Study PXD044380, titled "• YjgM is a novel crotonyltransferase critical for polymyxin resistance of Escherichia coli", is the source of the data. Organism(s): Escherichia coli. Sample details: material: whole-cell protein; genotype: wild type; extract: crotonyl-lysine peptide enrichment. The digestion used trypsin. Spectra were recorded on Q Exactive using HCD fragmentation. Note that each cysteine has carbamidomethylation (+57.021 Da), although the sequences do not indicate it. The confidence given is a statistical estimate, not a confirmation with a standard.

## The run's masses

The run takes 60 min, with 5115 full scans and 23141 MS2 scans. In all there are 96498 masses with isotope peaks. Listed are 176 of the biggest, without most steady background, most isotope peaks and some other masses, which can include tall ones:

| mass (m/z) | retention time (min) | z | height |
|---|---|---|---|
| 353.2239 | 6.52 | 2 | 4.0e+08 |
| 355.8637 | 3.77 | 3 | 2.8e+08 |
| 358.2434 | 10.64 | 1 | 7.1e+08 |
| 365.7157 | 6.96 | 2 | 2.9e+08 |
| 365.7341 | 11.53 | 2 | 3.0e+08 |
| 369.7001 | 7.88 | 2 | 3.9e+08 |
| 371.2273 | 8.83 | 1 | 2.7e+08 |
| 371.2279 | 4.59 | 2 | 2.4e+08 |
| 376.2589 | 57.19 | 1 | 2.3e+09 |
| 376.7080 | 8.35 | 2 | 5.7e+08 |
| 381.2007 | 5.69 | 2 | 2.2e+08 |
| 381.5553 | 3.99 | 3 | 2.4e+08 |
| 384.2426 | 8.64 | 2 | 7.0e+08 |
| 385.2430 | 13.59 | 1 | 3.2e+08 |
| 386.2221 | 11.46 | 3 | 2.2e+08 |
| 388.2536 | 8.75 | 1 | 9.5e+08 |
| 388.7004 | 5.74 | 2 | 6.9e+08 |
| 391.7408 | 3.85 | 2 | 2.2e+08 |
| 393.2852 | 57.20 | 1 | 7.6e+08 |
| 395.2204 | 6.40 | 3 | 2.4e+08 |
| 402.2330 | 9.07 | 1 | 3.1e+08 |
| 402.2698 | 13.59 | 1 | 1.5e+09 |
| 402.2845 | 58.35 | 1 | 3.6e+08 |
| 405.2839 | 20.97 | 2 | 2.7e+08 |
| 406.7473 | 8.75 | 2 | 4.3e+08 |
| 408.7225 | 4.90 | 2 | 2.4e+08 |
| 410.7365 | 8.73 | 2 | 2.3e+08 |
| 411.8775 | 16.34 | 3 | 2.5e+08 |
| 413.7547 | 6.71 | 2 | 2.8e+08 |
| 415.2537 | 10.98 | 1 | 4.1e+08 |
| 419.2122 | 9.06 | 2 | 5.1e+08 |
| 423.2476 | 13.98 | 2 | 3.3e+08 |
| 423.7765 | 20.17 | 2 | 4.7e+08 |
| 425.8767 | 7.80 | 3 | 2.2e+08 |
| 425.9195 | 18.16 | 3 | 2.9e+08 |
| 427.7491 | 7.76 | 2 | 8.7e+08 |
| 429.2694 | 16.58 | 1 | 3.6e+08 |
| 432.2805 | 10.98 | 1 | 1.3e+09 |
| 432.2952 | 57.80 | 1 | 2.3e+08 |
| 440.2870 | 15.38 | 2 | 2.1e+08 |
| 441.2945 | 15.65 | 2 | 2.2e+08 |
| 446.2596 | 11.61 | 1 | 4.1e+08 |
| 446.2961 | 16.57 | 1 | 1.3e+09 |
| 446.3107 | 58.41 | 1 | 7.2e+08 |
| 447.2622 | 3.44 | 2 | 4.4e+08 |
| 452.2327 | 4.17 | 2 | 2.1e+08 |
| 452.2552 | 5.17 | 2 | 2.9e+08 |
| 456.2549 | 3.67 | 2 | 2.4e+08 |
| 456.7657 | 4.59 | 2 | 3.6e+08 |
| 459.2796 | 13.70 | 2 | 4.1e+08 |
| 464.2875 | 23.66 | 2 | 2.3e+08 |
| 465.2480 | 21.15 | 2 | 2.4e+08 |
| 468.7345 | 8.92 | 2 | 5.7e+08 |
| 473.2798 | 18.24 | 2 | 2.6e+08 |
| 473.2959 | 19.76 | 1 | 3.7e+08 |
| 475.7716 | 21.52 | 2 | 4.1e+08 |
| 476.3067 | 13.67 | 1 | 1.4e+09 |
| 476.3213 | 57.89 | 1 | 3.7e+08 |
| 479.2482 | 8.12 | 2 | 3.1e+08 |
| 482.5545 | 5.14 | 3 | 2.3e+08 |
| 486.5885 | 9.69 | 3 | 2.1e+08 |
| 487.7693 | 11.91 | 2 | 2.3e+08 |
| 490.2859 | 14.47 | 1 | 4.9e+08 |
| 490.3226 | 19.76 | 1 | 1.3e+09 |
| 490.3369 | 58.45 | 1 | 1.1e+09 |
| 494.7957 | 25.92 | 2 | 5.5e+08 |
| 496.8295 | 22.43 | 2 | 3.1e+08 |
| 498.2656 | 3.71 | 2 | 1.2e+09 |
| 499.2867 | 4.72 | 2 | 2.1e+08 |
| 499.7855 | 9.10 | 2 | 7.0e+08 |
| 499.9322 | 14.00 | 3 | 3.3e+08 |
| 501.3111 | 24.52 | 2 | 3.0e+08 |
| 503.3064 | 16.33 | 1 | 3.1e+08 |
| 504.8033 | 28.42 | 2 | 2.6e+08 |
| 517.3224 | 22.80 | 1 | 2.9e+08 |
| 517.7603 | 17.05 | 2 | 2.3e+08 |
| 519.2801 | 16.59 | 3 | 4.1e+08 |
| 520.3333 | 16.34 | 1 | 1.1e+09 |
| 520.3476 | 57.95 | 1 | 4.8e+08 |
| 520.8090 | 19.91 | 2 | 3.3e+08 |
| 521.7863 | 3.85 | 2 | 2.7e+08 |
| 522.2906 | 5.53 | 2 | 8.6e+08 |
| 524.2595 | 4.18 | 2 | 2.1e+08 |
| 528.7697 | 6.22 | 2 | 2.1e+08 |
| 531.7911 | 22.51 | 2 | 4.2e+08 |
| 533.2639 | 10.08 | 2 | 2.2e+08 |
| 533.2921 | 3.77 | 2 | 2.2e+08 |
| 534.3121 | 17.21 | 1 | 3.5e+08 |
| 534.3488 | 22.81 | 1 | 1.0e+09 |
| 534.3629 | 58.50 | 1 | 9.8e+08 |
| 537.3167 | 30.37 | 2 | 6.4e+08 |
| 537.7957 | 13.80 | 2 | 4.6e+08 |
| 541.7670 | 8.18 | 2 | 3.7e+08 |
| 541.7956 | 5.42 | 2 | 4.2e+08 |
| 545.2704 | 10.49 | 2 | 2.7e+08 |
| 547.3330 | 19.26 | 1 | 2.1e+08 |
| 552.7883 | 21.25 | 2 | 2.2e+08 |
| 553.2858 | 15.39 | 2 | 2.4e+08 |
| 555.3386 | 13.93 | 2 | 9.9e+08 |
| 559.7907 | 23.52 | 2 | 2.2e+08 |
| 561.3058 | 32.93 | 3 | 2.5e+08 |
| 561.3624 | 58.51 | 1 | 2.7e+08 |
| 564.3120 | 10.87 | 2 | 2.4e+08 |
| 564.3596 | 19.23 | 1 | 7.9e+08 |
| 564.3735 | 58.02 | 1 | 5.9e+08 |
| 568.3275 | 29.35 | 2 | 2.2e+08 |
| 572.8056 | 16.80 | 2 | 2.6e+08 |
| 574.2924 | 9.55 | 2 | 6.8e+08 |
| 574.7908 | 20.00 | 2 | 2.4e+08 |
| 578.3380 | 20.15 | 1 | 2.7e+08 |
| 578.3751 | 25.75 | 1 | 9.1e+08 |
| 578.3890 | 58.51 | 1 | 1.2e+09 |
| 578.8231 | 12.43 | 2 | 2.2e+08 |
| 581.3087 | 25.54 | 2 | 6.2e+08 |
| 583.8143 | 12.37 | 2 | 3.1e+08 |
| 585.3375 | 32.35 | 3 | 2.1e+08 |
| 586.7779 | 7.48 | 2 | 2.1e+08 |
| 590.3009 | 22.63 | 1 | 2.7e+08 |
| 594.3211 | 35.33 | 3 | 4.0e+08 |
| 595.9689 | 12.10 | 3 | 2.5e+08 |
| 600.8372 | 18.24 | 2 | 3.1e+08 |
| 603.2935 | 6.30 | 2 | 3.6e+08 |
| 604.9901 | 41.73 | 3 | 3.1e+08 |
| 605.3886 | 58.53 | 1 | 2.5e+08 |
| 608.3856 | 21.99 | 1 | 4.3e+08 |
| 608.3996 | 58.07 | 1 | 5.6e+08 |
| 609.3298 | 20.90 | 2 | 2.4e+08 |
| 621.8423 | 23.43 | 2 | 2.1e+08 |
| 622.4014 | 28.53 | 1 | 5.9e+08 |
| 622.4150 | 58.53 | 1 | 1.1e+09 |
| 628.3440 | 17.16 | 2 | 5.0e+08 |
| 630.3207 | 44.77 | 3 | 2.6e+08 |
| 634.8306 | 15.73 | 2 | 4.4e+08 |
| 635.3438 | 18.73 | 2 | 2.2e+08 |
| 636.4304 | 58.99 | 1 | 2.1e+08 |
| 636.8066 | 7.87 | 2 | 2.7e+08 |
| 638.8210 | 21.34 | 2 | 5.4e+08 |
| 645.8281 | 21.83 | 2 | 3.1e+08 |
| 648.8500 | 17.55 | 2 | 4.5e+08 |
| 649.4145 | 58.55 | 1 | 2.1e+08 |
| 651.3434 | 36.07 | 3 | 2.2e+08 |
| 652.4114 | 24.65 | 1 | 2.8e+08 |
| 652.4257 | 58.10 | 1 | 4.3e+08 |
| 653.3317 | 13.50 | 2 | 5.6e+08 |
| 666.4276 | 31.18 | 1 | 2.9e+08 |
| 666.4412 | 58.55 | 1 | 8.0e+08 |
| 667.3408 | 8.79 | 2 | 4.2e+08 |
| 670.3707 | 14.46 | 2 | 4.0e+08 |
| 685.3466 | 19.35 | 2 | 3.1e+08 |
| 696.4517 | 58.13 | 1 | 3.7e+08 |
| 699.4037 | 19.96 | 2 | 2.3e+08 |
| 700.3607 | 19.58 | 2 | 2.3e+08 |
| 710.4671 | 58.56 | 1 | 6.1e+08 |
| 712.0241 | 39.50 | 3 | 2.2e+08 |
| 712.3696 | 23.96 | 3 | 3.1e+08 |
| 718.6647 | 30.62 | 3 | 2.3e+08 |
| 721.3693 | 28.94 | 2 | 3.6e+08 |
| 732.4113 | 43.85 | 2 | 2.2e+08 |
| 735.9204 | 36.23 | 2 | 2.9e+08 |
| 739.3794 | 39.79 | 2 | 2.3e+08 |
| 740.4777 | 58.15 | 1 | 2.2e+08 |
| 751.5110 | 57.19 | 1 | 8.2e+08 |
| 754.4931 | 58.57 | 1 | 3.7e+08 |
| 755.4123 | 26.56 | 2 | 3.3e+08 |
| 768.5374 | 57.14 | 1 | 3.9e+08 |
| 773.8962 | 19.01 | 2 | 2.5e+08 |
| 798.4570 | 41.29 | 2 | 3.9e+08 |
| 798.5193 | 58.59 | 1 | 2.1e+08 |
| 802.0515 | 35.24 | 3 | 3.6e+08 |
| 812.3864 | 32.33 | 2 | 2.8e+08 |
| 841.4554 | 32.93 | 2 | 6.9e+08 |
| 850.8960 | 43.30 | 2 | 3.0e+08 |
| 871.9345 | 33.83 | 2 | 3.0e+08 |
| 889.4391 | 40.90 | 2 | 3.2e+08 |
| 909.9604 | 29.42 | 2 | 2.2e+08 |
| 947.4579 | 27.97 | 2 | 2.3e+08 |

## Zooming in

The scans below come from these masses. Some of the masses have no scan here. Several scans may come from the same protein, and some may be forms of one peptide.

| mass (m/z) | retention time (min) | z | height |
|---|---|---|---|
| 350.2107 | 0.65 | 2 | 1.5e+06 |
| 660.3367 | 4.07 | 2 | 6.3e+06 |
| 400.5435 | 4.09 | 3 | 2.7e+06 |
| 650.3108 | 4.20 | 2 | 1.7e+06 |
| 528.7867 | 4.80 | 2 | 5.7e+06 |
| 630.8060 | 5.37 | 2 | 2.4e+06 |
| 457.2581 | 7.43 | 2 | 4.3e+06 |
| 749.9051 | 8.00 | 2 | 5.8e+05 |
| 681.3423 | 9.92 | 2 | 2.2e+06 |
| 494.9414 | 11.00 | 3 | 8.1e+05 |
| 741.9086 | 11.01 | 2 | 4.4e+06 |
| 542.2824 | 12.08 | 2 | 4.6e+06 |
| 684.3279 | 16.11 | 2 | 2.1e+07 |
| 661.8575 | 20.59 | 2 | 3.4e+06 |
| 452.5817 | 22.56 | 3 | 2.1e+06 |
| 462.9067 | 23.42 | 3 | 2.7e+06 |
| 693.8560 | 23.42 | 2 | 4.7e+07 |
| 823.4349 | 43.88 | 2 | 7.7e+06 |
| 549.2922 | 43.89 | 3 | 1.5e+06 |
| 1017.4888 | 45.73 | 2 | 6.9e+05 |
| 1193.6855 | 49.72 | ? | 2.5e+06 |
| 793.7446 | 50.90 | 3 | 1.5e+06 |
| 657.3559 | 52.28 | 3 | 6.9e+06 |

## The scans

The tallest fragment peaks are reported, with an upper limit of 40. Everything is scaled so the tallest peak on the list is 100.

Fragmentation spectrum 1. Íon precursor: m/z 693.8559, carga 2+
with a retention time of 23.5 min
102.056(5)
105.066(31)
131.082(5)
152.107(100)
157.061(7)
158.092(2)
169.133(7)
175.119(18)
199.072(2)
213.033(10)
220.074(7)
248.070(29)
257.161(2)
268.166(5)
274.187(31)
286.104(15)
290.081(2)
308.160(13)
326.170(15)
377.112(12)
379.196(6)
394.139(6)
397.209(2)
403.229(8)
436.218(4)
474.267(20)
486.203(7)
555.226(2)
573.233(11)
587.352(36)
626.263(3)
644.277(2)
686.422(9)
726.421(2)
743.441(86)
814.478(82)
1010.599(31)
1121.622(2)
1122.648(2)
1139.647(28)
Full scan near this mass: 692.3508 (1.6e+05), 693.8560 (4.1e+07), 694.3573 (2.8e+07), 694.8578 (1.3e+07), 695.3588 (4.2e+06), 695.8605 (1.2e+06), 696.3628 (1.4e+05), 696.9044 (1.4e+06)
Best hit: SCEK[Crotonyl]AGVLAEVR
Confidence in the match: near certain, 99%
Next best: none
Source protein: Small ribosomal subunit protein bS21 (rpsU, P68681)
Fragment annotation: 102.056 imm(E), 158.092 y1-17, 175.119 y1, 220.074 a2, 248.070 b2, 257.161 y2-17, 268.166 int K[Crotonyl]A, 274.187 y2, 290.081 int CE, 308.160 int EK[Crotonyl]-18, 326.170 int EK[Crotonyl], 377.112 b3, 379.196 int EK[Crotonyl]A-18, 397.209 int EK[Crotonyl]A, 403.229 y3, 474.267 y4, 486.203 int CEK[Crotonyl], 555.226 b4-18, 573.233 b4, 587.352 y5, 626.263 b5-18, 644.277 b5, 686.422 y6, 726.421 y7-17, 743.441 y7, 814.478 y8, 1010.599 y9, 1121.622 y10-18, 1139.647 y10

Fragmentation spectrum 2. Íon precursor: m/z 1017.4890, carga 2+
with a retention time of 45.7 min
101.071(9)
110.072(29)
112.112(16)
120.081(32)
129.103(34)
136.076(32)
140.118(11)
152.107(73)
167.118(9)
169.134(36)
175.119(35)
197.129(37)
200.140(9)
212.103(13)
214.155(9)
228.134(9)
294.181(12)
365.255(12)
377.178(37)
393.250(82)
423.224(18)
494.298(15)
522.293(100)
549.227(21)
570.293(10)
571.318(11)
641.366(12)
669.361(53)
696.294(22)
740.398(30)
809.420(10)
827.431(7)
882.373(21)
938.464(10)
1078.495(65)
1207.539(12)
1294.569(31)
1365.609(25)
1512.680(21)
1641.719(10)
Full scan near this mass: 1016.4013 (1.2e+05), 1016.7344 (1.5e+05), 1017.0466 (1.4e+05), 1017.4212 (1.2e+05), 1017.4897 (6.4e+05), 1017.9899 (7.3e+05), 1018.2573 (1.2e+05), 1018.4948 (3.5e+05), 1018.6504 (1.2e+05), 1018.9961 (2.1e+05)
Best hit: none found

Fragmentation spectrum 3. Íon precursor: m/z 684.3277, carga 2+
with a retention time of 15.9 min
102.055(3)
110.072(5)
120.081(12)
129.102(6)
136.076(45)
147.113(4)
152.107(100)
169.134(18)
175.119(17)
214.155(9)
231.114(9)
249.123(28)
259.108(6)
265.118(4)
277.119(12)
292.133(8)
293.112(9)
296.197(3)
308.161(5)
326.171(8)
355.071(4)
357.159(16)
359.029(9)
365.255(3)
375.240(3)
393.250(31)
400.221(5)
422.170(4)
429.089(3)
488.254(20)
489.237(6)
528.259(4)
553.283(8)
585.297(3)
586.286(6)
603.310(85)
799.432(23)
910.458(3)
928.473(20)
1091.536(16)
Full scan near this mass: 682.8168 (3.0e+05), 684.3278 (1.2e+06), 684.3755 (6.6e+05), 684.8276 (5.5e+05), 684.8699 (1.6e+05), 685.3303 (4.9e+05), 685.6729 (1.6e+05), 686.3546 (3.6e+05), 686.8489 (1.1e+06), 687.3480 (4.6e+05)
Best hit: EFYEK[Crotonyl]PTTER
Confidence in the match: near certain, 99%
Next best: none
Source protein: Small ribosomal subunit protein bS21 (rpsU, P68681)
Fragment annotation: 102.055 a1, 120.081 imm(F), 136.076 imm(Y), 175.119 y1, 249.123 a2, 259.108 b2-18, 265.118 int YE-28, 277.119 b2, 293.112 int YE, 308.161 int EK[Crotonyl]-18, 326.171 int EK[Crotonyl], 400.221 y6^2+, 422.170 b3-18, 489.237 int YEK[Crotonyl], 585.297 y5-18, 586.286 y5-17, 603.310 y5, 799.432 y6, 910.458 y7-18, 928.473 y7, 1091.536 y8

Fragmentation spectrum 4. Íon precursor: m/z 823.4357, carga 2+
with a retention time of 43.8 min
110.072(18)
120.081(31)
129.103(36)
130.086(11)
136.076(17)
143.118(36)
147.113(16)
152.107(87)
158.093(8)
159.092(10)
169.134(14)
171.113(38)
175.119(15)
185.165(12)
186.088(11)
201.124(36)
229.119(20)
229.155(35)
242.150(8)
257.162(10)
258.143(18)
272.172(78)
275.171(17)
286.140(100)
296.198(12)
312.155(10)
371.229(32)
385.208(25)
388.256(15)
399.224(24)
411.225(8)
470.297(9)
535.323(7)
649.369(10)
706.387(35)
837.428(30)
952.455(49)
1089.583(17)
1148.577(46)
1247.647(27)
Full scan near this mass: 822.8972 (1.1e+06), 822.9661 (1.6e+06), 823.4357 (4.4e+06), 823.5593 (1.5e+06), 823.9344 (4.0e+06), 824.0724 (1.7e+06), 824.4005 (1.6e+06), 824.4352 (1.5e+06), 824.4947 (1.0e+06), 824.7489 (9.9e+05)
Best hit: GIDIVK[Crotonyl]DMGGGFLQK
Confidence in the match: near certain, 99%
Next best: none
Source protein: PTS system mannose-specific EIID component (manZ, P69807)
Fragment annotation: 120.081 imm(F), 129.103 y1-18, 130.086 y1-17, 143.118 a2, 147.113 y1, 171.113 b2, 201.124 int ID-28, 229.119 int ID, 242.150 int LQ, 257.162 y2-18, 258.143 a3, 275.171 y2, 286.140 b3, 296.198 int VK[Crotonyl], 312.155 int K[Crotonyl]D, 371.229 y3-17, 388.256 y3, 399.224 b4, 411.225 int VK[Crotonyl]D, 535.323 y4, 649.369 y6, 706.387 y7, 837.428 y8, 952.455 y9, 1148.577 y10, 1247.647 y11

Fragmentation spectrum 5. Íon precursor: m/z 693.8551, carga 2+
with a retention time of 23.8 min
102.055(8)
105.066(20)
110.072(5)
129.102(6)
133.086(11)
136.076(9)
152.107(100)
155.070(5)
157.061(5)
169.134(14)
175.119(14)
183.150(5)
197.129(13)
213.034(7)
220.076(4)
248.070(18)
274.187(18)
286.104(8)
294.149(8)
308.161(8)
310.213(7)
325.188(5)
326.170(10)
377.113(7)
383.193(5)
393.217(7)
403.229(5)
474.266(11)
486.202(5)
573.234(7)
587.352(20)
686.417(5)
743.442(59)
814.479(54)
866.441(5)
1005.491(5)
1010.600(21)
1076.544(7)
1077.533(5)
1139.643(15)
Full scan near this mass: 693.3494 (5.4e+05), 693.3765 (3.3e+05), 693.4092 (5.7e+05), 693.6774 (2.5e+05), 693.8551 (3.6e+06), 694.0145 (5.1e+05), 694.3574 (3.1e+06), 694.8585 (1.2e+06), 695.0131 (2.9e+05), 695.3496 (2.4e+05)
Same precursor as scan 1 and at about the same time. The peaks in common include that scan's y3, y4, y5, y6, y7, y8, y9 and y10.
Best hit: SCEK[Crotonyl]AGVLAEVR
Confidence in the match: near certain, 99%
Next best: none
Source protein: Small ribosomal subunit protein bS21 (rpsU, P68681)
Fragment annotation: 102.055 imm(E), 175.119 y1, 220.076 a2, 248.070 b2, 274.187 y2, 308.161 int EK[Crotonyl]-18, 325.188 int K[Crotonyl]AG, 326.170 int EK[Crotonyl], 377.113 b3, 403.229 y3, 474.266 y4, 486.202 int CEK[Crotonyl], 573.234 b4, 587.352 y5, 686.417 y6, 743.442 y7, 814.479 y8, 1010.600 y9, 1139.643 y10

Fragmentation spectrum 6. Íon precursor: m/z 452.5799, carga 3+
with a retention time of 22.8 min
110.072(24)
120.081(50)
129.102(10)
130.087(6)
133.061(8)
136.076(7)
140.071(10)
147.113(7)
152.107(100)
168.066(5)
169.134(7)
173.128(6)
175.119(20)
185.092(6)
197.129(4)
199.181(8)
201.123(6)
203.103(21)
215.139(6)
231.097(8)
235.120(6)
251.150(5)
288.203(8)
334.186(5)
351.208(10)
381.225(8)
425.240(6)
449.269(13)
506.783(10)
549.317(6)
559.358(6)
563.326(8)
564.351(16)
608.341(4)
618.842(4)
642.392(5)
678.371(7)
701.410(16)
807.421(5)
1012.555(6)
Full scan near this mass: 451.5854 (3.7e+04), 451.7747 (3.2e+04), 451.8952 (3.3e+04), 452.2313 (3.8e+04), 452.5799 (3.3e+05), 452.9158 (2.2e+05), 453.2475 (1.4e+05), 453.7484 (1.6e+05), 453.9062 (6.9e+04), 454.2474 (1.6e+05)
Best hit: TEIDK[Crotonyl]HIYLR
Confidence in the match: very likely, 90%
Next best: none
Source protein: NAD-dependent malic enzyme (maeA, P26616)
Fragment annotation: 110.072 imm(H), 136.076 imm(Y), 175.119 y1, 203.103 a2, 231.097 b2, 288.203 y2, 351.208 y5^2+, 425.240 int IDK[Crotonyl], 449.269 y6^2+, 506.783 y7^2+, 563.326 y8^2+, 564.351 y4, 618.842 y9-18^2+, 678.371 prec^2+, 701.410 y5, 1012.555 y7

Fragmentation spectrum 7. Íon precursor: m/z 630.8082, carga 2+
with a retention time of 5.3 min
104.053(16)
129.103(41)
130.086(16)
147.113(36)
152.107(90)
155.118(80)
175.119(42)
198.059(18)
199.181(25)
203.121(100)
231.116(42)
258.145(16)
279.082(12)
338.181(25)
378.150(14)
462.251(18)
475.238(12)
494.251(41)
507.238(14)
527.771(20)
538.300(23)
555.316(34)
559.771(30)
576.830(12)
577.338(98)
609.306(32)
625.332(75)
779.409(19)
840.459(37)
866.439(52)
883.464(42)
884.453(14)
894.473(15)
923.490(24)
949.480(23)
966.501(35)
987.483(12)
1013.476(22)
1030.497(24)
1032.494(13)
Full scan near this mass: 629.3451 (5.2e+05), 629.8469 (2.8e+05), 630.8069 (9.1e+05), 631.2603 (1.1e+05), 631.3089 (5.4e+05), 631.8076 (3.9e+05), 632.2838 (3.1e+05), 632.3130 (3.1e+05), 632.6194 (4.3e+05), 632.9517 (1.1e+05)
Best hit: no reliable match

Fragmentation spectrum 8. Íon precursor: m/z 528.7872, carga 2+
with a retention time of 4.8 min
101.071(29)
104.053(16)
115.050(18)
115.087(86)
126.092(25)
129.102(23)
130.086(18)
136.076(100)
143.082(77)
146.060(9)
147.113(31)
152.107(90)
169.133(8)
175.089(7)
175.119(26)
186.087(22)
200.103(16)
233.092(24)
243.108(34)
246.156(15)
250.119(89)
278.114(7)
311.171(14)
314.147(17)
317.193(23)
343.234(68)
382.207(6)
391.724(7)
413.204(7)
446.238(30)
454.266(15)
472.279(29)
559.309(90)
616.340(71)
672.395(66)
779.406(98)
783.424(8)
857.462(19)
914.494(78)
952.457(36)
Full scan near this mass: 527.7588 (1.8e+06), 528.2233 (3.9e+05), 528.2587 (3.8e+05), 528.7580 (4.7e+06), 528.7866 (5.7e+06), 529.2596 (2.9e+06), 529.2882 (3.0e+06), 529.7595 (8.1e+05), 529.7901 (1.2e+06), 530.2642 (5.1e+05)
Best hit: AAGGQLSEK[Crotonyl]K
Confidence in the match: near certain, 99%
Next best: none
Source protein: NAD-dependent malic enzyme (maeA, P26616)
Fragment annotation: 101.071 imm(Q), 115.050 int GG, 115.087 a2, 129.102 y1-18, 130.086 y1-17, 143.082 b2, 147.113 y1, 186.087 int GQ, 200.103 b3, 243.108 int GGQ, 314.147 int AGGQ, 343.234 y2, 391.724 y6-18^2+, 413.204 int SEK[Crotonyl], 454.266 y3-18, 472.279 y3, 559.309 y4, 672.395 y5, 783.424 y6-17, 914.494 y8

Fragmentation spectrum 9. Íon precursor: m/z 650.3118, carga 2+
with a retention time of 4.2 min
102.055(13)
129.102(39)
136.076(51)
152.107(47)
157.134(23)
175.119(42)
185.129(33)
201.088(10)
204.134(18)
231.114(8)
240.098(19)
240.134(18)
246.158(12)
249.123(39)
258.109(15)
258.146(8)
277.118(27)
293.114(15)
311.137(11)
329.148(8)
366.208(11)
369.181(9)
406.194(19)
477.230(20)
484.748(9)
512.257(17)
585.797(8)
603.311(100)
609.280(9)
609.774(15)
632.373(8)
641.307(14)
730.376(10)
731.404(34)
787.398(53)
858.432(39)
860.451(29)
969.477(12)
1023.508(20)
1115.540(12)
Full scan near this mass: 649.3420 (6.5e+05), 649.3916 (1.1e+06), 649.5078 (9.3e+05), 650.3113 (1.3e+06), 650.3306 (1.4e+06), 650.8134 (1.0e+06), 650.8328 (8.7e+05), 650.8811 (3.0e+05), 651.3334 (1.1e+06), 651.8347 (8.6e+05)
Against scan 3, this peptide measures about 68.03 Da lighter. The peaks in common include that scan's b2, y1 and y5. Moved by the same mass, divided by the ion's charge: scan 3's y6 to 731.404, y6^2+ to 366.208, y7 to 860.451, y8 to 1023.508.
Best hit: EFYEKPTTER
Confidence in the match: near certain, 99%
Next best: none
Source protein: Small ribosomal subunit protein bS21 (rpsU, P68681)
Fragment annotation: 102.055 a1, 136.076 imm(Y), 175.119 y1, 240.134 int EK-18, 249.123 a2, 258.146 int EK, 277.118 b2, 293.114 int YE, 311.137 int FY, 366.208 y6^2+, 512.257 y8^2+, 585.797 y9^2+, 603.311 y5, 641.307 prec-18^2+, 731.404 y6, 860.451 y7, 1023.508 y8

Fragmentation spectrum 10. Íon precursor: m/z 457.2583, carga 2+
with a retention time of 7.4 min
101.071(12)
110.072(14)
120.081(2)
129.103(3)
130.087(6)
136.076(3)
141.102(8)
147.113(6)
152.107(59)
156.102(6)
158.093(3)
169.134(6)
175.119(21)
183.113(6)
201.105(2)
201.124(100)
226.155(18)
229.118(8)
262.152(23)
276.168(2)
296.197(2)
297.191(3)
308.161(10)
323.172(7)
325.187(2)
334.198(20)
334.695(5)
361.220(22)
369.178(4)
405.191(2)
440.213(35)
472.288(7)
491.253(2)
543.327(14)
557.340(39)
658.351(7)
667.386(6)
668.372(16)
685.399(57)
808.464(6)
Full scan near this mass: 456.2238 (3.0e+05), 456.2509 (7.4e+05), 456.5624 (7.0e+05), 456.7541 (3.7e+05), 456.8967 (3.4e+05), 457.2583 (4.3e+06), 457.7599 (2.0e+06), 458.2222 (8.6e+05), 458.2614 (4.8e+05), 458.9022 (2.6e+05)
Best hit: DIQK[Crotonyl]VSR
Confidence in the match: near certain, 99%
Next best: none
Source protein: NAD-dependent malic enzyme (maeA, P26616)
Fragment annotation: 101.071 imm(Q), 158.093 y1-17, 175.119 y1, 201.124 a2, 229.118 b2, 262.152 y2, 296.197 int K[Crotonyl]V, 297.191 int QK[Crotonyl]-28, 325.187 int QK[Crotonyl], 334.198 y5-18^2+, 361.220 y3, 557.340 y4, 667.386 y5-18, 668.372 y5-17, 685.399 y5

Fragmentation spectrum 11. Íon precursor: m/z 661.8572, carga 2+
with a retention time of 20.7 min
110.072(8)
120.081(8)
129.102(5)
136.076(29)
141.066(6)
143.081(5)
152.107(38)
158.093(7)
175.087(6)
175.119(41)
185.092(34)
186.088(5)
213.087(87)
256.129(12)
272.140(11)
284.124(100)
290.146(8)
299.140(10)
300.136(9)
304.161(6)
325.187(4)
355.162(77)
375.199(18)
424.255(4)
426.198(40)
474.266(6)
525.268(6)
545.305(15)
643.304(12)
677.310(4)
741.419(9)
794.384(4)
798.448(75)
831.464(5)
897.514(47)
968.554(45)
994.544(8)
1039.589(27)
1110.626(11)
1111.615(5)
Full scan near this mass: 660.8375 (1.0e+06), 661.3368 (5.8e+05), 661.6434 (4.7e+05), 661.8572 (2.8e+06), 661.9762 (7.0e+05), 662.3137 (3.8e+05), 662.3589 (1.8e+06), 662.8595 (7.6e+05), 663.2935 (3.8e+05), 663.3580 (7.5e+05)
Best hit: no confident match

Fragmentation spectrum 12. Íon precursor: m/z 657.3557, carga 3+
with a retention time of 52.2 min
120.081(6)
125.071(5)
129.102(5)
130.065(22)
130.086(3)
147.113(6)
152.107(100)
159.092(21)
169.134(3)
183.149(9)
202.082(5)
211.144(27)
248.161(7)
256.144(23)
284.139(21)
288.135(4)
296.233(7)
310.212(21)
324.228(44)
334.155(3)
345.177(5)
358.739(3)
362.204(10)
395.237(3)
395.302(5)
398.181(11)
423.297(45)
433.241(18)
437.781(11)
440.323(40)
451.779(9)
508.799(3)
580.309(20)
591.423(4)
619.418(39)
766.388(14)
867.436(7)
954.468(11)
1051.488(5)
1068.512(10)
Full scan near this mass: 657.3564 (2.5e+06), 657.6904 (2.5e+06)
Best hit: unidentified

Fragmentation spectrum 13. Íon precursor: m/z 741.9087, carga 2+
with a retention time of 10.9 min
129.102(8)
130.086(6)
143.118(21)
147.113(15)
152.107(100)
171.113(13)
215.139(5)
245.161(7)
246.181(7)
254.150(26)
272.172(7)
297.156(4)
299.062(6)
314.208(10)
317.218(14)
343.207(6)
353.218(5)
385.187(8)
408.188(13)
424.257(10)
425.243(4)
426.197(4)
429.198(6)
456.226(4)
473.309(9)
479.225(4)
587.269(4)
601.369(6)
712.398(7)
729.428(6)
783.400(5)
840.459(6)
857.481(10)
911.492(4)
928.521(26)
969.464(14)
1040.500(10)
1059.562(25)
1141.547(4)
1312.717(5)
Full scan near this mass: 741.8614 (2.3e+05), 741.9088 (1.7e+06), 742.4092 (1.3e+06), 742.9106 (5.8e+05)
Best hit: AVGK[Crotonyl]MAQQQGVAVK
Confidence in the match: very likely, 90%
Next best: none
Source protein: NAD-dependent malic enzyme (maeA, P26616)
Fragment annotation: 129.102 y1-18, 130.086 y1-17, 143.118 a2, 147.113 y1, 171.113 b2, 246.181 y2, 254.150 int GK[Crotonyl], 317.218 y3, 353.218 int VGK[Crotonyl], 424.257 b4, 456.226 int GK[Crotonyl]MA, 473.309 y5, 601.369 y6, 712.398 y7-17, 729.428 y7, 840.459 y8-17, 857.481 y8, 911.492 y9-17, 928.521 y9, 1059.562 y10, 1312.717 y12

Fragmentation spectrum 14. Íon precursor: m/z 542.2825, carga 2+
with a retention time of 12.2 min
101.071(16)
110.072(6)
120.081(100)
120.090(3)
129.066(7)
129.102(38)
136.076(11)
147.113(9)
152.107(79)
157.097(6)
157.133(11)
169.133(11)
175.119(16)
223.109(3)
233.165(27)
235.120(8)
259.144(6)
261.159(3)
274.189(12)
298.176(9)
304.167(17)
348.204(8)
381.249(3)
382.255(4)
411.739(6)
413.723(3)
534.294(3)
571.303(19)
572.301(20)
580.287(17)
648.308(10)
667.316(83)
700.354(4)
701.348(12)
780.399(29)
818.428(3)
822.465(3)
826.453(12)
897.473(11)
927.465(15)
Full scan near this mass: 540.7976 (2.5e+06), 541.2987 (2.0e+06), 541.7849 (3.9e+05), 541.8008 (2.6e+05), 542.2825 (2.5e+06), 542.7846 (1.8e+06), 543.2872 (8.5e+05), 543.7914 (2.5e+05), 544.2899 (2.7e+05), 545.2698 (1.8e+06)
Best hit: GVFISYQNR
Confidence in the match: near certain, 99%
Next best: none
Source protein: NAD-dependent malic enzyme (maeA, P26616)
Fragment annotation: 101.071 imm(Q), 120.081 imm(F), 129.102 a2, 136.076 imm(Y), 157.097 b2, 175.119 y1, 233.165 int FI-28, 261.159 int FI, 304.167 b3, 580.287 y4, 667.316 y5, 780.399 y6, 927.465 y7

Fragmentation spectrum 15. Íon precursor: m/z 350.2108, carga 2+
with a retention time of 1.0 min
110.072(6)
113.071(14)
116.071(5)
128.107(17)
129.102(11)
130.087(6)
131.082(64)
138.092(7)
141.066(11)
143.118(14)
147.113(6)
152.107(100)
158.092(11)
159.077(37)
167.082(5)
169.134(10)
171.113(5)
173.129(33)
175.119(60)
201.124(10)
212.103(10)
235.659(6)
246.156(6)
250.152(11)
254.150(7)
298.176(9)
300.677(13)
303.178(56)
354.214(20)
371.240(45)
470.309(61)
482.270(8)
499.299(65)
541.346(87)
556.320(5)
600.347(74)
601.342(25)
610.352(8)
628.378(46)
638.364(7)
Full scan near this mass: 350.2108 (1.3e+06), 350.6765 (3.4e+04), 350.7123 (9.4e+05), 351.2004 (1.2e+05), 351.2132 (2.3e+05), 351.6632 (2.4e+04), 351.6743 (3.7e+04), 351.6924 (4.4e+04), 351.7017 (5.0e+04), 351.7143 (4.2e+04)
Best hit: no confident match

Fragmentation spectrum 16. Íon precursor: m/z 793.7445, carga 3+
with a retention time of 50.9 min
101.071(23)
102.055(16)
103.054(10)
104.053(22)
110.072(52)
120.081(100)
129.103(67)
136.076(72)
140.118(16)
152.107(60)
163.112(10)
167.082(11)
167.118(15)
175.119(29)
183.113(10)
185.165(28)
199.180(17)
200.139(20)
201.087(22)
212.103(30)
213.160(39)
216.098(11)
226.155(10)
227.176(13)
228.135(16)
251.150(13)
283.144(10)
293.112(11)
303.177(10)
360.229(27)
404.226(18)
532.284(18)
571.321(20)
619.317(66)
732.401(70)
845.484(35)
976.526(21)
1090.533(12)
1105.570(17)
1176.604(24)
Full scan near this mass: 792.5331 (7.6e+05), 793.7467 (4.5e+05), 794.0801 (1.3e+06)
Best hit: IVFLGAGSAGCGIAEMIISQTQR
Confidence in the match: near certain, 99%
Next best: none
Source protein: NAD-dependent malic enzyme (maeA, P26616)
Fragment annotation: 101.071 imm(Q), 102.055 imm(E), 104.053 imm(M), 120.081 imm(F), 175.119 y1, 185.165 a2, 199.180 int II-28, 201.087 int AE, 213.160 b2, 216.098 int SQ, 227.176 int II, 303.177 y2, 360.229 b3, 404.226 y3, 532.284 y4, 619.317 y5, 732.401 y6, 845.484 y7, 976.526 y8, 1090.533 b12, 1105.570 y9, 1176.604 y10

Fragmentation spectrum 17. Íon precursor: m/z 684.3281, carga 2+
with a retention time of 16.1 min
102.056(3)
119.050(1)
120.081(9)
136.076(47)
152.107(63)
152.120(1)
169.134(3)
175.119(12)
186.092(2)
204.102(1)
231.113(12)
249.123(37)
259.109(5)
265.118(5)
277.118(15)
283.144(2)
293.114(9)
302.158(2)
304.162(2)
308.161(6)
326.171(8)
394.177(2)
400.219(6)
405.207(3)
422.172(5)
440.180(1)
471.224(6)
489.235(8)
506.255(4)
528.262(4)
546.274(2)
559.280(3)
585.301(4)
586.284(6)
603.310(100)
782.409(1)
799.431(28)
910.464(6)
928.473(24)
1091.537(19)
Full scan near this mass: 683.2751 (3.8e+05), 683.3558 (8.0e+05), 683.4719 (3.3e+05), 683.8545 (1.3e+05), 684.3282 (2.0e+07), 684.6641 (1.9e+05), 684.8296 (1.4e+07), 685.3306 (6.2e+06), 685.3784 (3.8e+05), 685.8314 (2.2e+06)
Same precursor as scan 3 and at about the same time. The peaks in common include scan 3's b2, y1, y5, y6, y6^2+, y7 and y8.
Best hit: EFYEK[Crotonyl]PTTER
Confidence in the match: near certain, 99%
Next best: none
Source protein: Small ribosomal subunit protein bS21 (rpsU, P68681)
Fragment annotation: 102.056 a1, 120.081 imm(F), 136.076 imm(Y), 175.119 y1, 249.123 a2, 259.109 b2-18, 265.118 int YE-28, 277.118 b2, 293.114 int YE, 302.158 y5^2+, 304.162 y2, 308.161 int EK[Crotonyl]-18, 326.171 int EK[Crotonyl], 400.219 y6^2+, 405.207 y3, 422.172 b3-18, 440.180 b3, 489.235 y4-17, 506.255 y4, 546.274 y8^2+, 585.301 y5-18, 586.284 y5-17, 603.310 y5, 782.409 y6-17, 799.431 y6, 910.464 y7-18, 928.473 y7, 1091.537 y8

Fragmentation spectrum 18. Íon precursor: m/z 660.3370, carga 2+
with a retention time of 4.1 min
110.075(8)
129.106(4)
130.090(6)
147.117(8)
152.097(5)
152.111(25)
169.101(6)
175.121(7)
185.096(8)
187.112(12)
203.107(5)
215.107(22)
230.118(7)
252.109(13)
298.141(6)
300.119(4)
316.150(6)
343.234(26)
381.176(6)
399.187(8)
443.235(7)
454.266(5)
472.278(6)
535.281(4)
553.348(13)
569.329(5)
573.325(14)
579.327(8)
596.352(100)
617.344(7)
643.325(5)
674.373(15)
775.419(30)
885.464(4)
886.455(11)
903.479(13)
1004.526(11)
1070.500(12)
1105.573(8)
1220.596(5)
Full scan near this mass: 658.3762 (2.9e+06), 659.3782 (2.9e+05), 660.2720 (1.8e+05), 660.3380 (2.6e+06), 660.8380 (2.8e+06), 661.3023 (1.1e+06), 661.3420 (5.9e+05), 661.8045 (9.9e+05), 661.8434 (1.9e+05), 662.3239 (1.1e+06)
Best hit: VDTTQTTTEK[Crotonyl]K
Confidence in the match: near certain, 98%
Next best: none
Source protein: PTS system mannose-specific EIID component (manZ, P69807)
Fragment annotation: 298.141 b3-18, 316.150 b3, 343.234 y2, 399.187 b4-18, 443.235 y7-18^2+, 454.266 y3-18, 472.278 y3, 573.325 y4, 674.373 y5, 775.419 y6, 885.464 y7-18, 886.455 y7-17, 903.479 y7, 1004.526 y8, 1105.573 y9, 1220.596 y10

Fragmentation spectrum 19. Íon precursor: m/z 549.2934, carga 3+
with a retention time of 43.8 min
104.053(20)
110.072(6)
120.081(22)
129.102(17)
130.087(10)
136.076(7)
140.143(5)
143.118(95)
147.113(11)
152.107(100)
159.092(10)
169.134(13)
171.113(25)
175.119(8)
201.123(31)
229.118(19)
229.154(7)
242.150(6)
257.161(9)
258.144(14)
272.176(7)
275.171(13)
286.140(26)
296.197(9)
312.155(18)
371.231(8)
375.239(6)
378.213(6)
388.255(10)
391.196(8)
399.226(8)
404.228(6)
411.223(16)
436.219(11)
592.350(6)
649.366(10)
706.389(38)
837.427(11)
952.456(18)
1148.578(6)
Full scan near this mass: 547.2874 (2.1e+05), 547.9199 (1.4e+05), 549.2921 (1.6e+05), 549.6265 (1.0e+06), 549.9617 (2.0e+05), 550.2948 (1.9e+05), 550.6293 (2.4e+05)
The same neutral mass as scan 4, at another charge and at about the same time. Recurring here: that scan's y1, y2, y3, y6, y7, y8, y9 and y10.
Best hit: GIDIVK[Crotonyl]DMGGGFLQK
Confidence in the match: near certain, 99%
Next best: none
Source protein: PTS system mannose-specific EIID component (manZ, P69807)
Fragment annotation: 104.053 imm(M), 120.081 imm(F), 129.102 y1-18, 130.087 y1-17, 143.118 a2, 147.113 y1, 171.113 b2, 201.123 int ID-28, 229.118 int ID, 242.150 int LQ, 257.161 y2-18, 258.144 a3, 275.171 y2, 286.140 b3, 296.197 int VK[Crotonyl], 312.155 int K[Crotonyl]D, 371.231 y3-17, 388.255 y3, 399.226 b4, 411.223 int VK[Crotonyl]D, 592.350 y5, 649.366 y6, 706.389 y7, 837.427 y8, 952.456 y9, 1148.578 y10

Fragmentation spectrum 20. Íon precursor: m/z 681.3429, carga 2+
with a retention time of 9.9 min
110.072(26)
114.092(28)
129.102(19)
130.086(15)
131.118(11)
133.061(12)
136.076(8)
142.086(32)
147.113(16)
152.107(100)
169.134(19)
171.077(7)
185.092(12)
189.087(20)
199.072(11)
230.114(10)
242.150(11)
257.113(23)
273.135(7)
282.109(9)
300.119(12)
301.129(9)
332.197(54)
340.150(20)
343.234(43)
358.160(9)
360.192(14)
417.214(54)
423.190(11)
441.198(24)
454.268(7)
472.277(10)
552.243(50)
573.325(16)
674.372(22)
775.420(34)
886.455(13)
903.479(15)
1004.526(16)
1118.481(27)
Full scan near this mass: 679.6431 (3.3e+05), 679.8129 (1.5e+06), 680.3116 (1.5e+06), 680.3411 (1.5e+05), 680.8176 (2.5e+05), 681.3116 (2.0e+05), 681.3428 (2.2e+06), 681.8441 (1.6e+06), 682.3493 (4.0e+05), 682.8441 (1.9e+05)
Against scan 18, the neutral mass is about 42.01 Da heavier. Recurring here: that scan's y2, y3, y4, y5, y6, y7 and y8. Moved by the same mass: scan 18's b3 to 358.160.
Best hit: [Acetyl]-VDTTQTTTEK[Crotonyl]K
Confidence in the match: near certain, 99%
Next best: none
Source protein: PTS system mannose-specific EIID component (manZ, P69807)
Fragment annotation: 114.092 a1, 129.102 y1-18, 130.086 y1-17, 142.086 b1, 147.113 y1, 230.114 int TQ, 257.113 b2, 340.150 b3-18, 343.234 y2, 358.160 b3, 441.198 b4-18, 454.268 y3-18, 472.277 y3, 573.325 y4, 674.372 y5, 775.420 y6, 886.455 y7-17, 903.479 y7, 1004.526 y8

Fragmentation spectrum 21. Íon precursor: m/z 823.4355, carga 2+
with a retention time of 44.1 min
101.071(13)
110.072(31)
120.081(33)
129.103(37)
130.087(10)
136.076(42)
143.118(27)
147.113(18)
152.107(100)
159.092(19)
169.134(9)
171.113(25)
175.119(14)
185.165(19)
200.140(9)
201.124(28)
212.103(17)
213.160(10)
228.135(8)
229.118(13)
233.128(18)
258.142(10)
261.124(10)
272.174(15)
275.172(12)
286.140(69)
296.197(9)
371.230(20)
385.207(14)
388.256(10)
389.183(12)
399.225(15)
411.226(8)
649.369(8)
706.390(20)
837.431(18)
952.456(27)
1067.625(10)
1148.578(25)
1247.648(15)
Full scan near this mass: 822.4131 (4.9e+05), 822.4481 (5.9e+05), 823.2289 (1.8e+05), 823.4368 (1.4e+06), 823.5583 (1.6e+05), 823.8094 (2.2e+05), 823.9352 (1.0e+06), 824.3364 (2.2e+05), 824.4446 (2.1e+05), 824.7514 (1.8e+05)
Same precursor as scan 4 and at about the same time. Shared peaks include scan 4's y2, y3, y6, y7, y8, y9, y10 and y11.
Best hit: GIDIVK[Crotonyl]DMGGGFLQK
Confidence in the match: near certain, 99%
Next best: none
Source protein: PTS system mannose-specific EIID component (manZ, P69807)
Fragment annotation: 101.071 imm(Q), 120.081 imm(F), 129.103 y1-18, 130.087 y1-17, 143.118 a2, 147.113 y1, 171.113 b2, 185.165 int IV-28, 201.124 int ID-28, 213.160 int IV, 229.118 int ID, 258.142 a3, 275.172 y2, 286.140 b3, 296.197 int VK[Crotonyl], 371.230 y3-17, 388.256 y3, 399.225 b4, 411.226 int VK[Crotonyl]D, 649.369 y6, 706.390 y7, 837.431 y8, 952.456 y9, 1148.578 y10, 1247.648 y11

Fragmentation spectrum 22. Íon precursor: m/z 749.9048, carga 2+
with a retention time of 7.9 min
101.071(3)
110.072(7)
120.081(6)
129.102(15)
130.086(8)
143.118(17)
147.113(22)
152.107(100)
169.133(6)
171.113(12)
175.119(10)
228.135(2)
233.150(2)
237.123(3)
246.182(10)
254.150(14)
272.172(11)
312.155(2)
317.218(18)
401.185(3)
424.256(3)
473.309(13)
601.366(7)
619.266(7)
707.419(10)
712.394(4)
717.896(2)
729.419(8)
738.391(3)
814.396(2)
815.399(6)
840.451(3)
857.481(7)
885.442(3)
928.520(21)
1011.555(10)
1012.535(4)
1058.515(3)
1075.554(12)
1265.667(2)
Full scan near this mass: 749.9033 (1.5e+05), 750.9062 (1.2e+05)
Relative to scan 13, the neutral mass is about 15.99 Da heavier. Recurring here: that scan's y1, y2, y3, y5, y6, y7, y8 and y9. Shifted by that mass: that scan's y10 to 1075.554.
Best hit: AVGK[Crotonyl]M[Oxidation]AQQQGVAVK
Confidence in the match: very likely, 90%
Next best: none
Source protein: NAD-dependent malic enzyme (maeA, P26616)
Fragment annotation: 101.071 imm(Q), 129.102 y1-18, 130.086 y1-17, 143.118 a2, 147.113 y1, 171.113 b2, 228.135 b3, 246.182 y2, 254.150 int GK[Crotonyl], 317.218 y3, 401.185 int GK[Crotonyl]M[Oxidation], 424.256 b4, 473.309 y5, 601.366 y6, 712.394 y7-17, 729.419 y7, 840.451 y8-17, 857.481 y8, 928.520 y9, 1011.555 y10-64, 1075.554 y10

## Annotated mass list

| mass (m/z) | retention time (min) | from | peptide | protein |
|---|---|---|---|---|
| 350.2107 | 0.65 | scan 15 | not assigned | - |
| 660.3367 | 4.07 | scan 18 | VDTTQTTTEK[Crotonyl]K | manZ |
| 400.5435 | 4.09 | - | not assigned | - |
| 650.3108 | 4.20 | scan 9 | EFYEKPTTER | rpsU |
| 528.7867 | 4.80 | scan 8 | AAGGQLSEK[Crotonyl]K | maeA |
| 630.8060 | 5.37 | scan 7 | not assigned | - |
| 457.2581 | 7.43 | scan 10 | DIQK[Crotonyl]VSR | maeA |
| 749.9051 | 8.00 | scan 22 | AVGK[Crotonyl]M[Oxidation]AQQQGVAVK | maeA |
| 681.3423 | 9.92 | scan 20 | [Acetyl]-VDTTQTTTEK[Crotonyl]K | manZ |
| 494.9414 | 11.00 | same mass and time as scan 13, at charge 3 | AVGK[Crotonyl]MAQQQGVAVK | maeA |
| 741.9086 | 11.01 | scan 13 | AVGK[Crotonyl]MAQQQGVAVK | maeA |
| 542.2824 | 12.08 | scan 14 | GVFISYQNR | maeA |
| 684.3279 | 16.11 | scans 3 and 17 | EFYEK[Crotonyl]PTTER | rpsU |
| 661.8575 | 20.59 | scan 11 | not assigned | - |
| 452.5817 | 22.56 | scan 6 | TEIDK[Crotonyl]HIYLR | maeA |
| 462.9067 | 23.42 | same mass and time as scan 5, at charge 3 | SCEK[Crotonyl]AGVLAEVR | rpsU |
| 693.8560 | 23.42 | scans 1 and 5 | SCEK[Crotonyl]AGVLAEVR | rpsU |
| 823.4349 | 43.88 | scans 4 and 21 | GIDIVK[Crotonyl]DMGGGFLQK | manZ |
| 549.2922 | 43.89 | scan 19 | GIDIVK[Crotonyl]DMGGGFLQK | manZ |
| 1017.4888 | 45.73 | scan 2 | not assigned | - |
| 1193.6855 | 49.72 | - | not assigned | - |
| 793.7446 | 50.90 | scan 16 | IVFLGAGSAGCGIAEMIISQTQR | maeA |
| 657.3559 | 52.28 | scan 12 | not assigned | - |

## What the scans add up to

- Scans 1, 3, 5, 9 and 17: 2 peptides of Small ribosomal subunit protein bS21 (rpsU, P68681). These scans cover residues 22-33 and 36-45 of its 71 residues.
- Scans 4, 18, 19, 20 and 21: 2 peptides of PTS system mannose-specific EIID component (manZ, P69807). These scans cover residues 2-12 and 173-187 of its 283 residues.
- Scans 6, 8, 10, 13, 14, 16 and 22: 6 peptides of NAD-dependent malic enzyme (maeA, P26616). These scans cover residues 69-78, 124-132, 288-320, 514-520 and 525-538 of its 565 residues.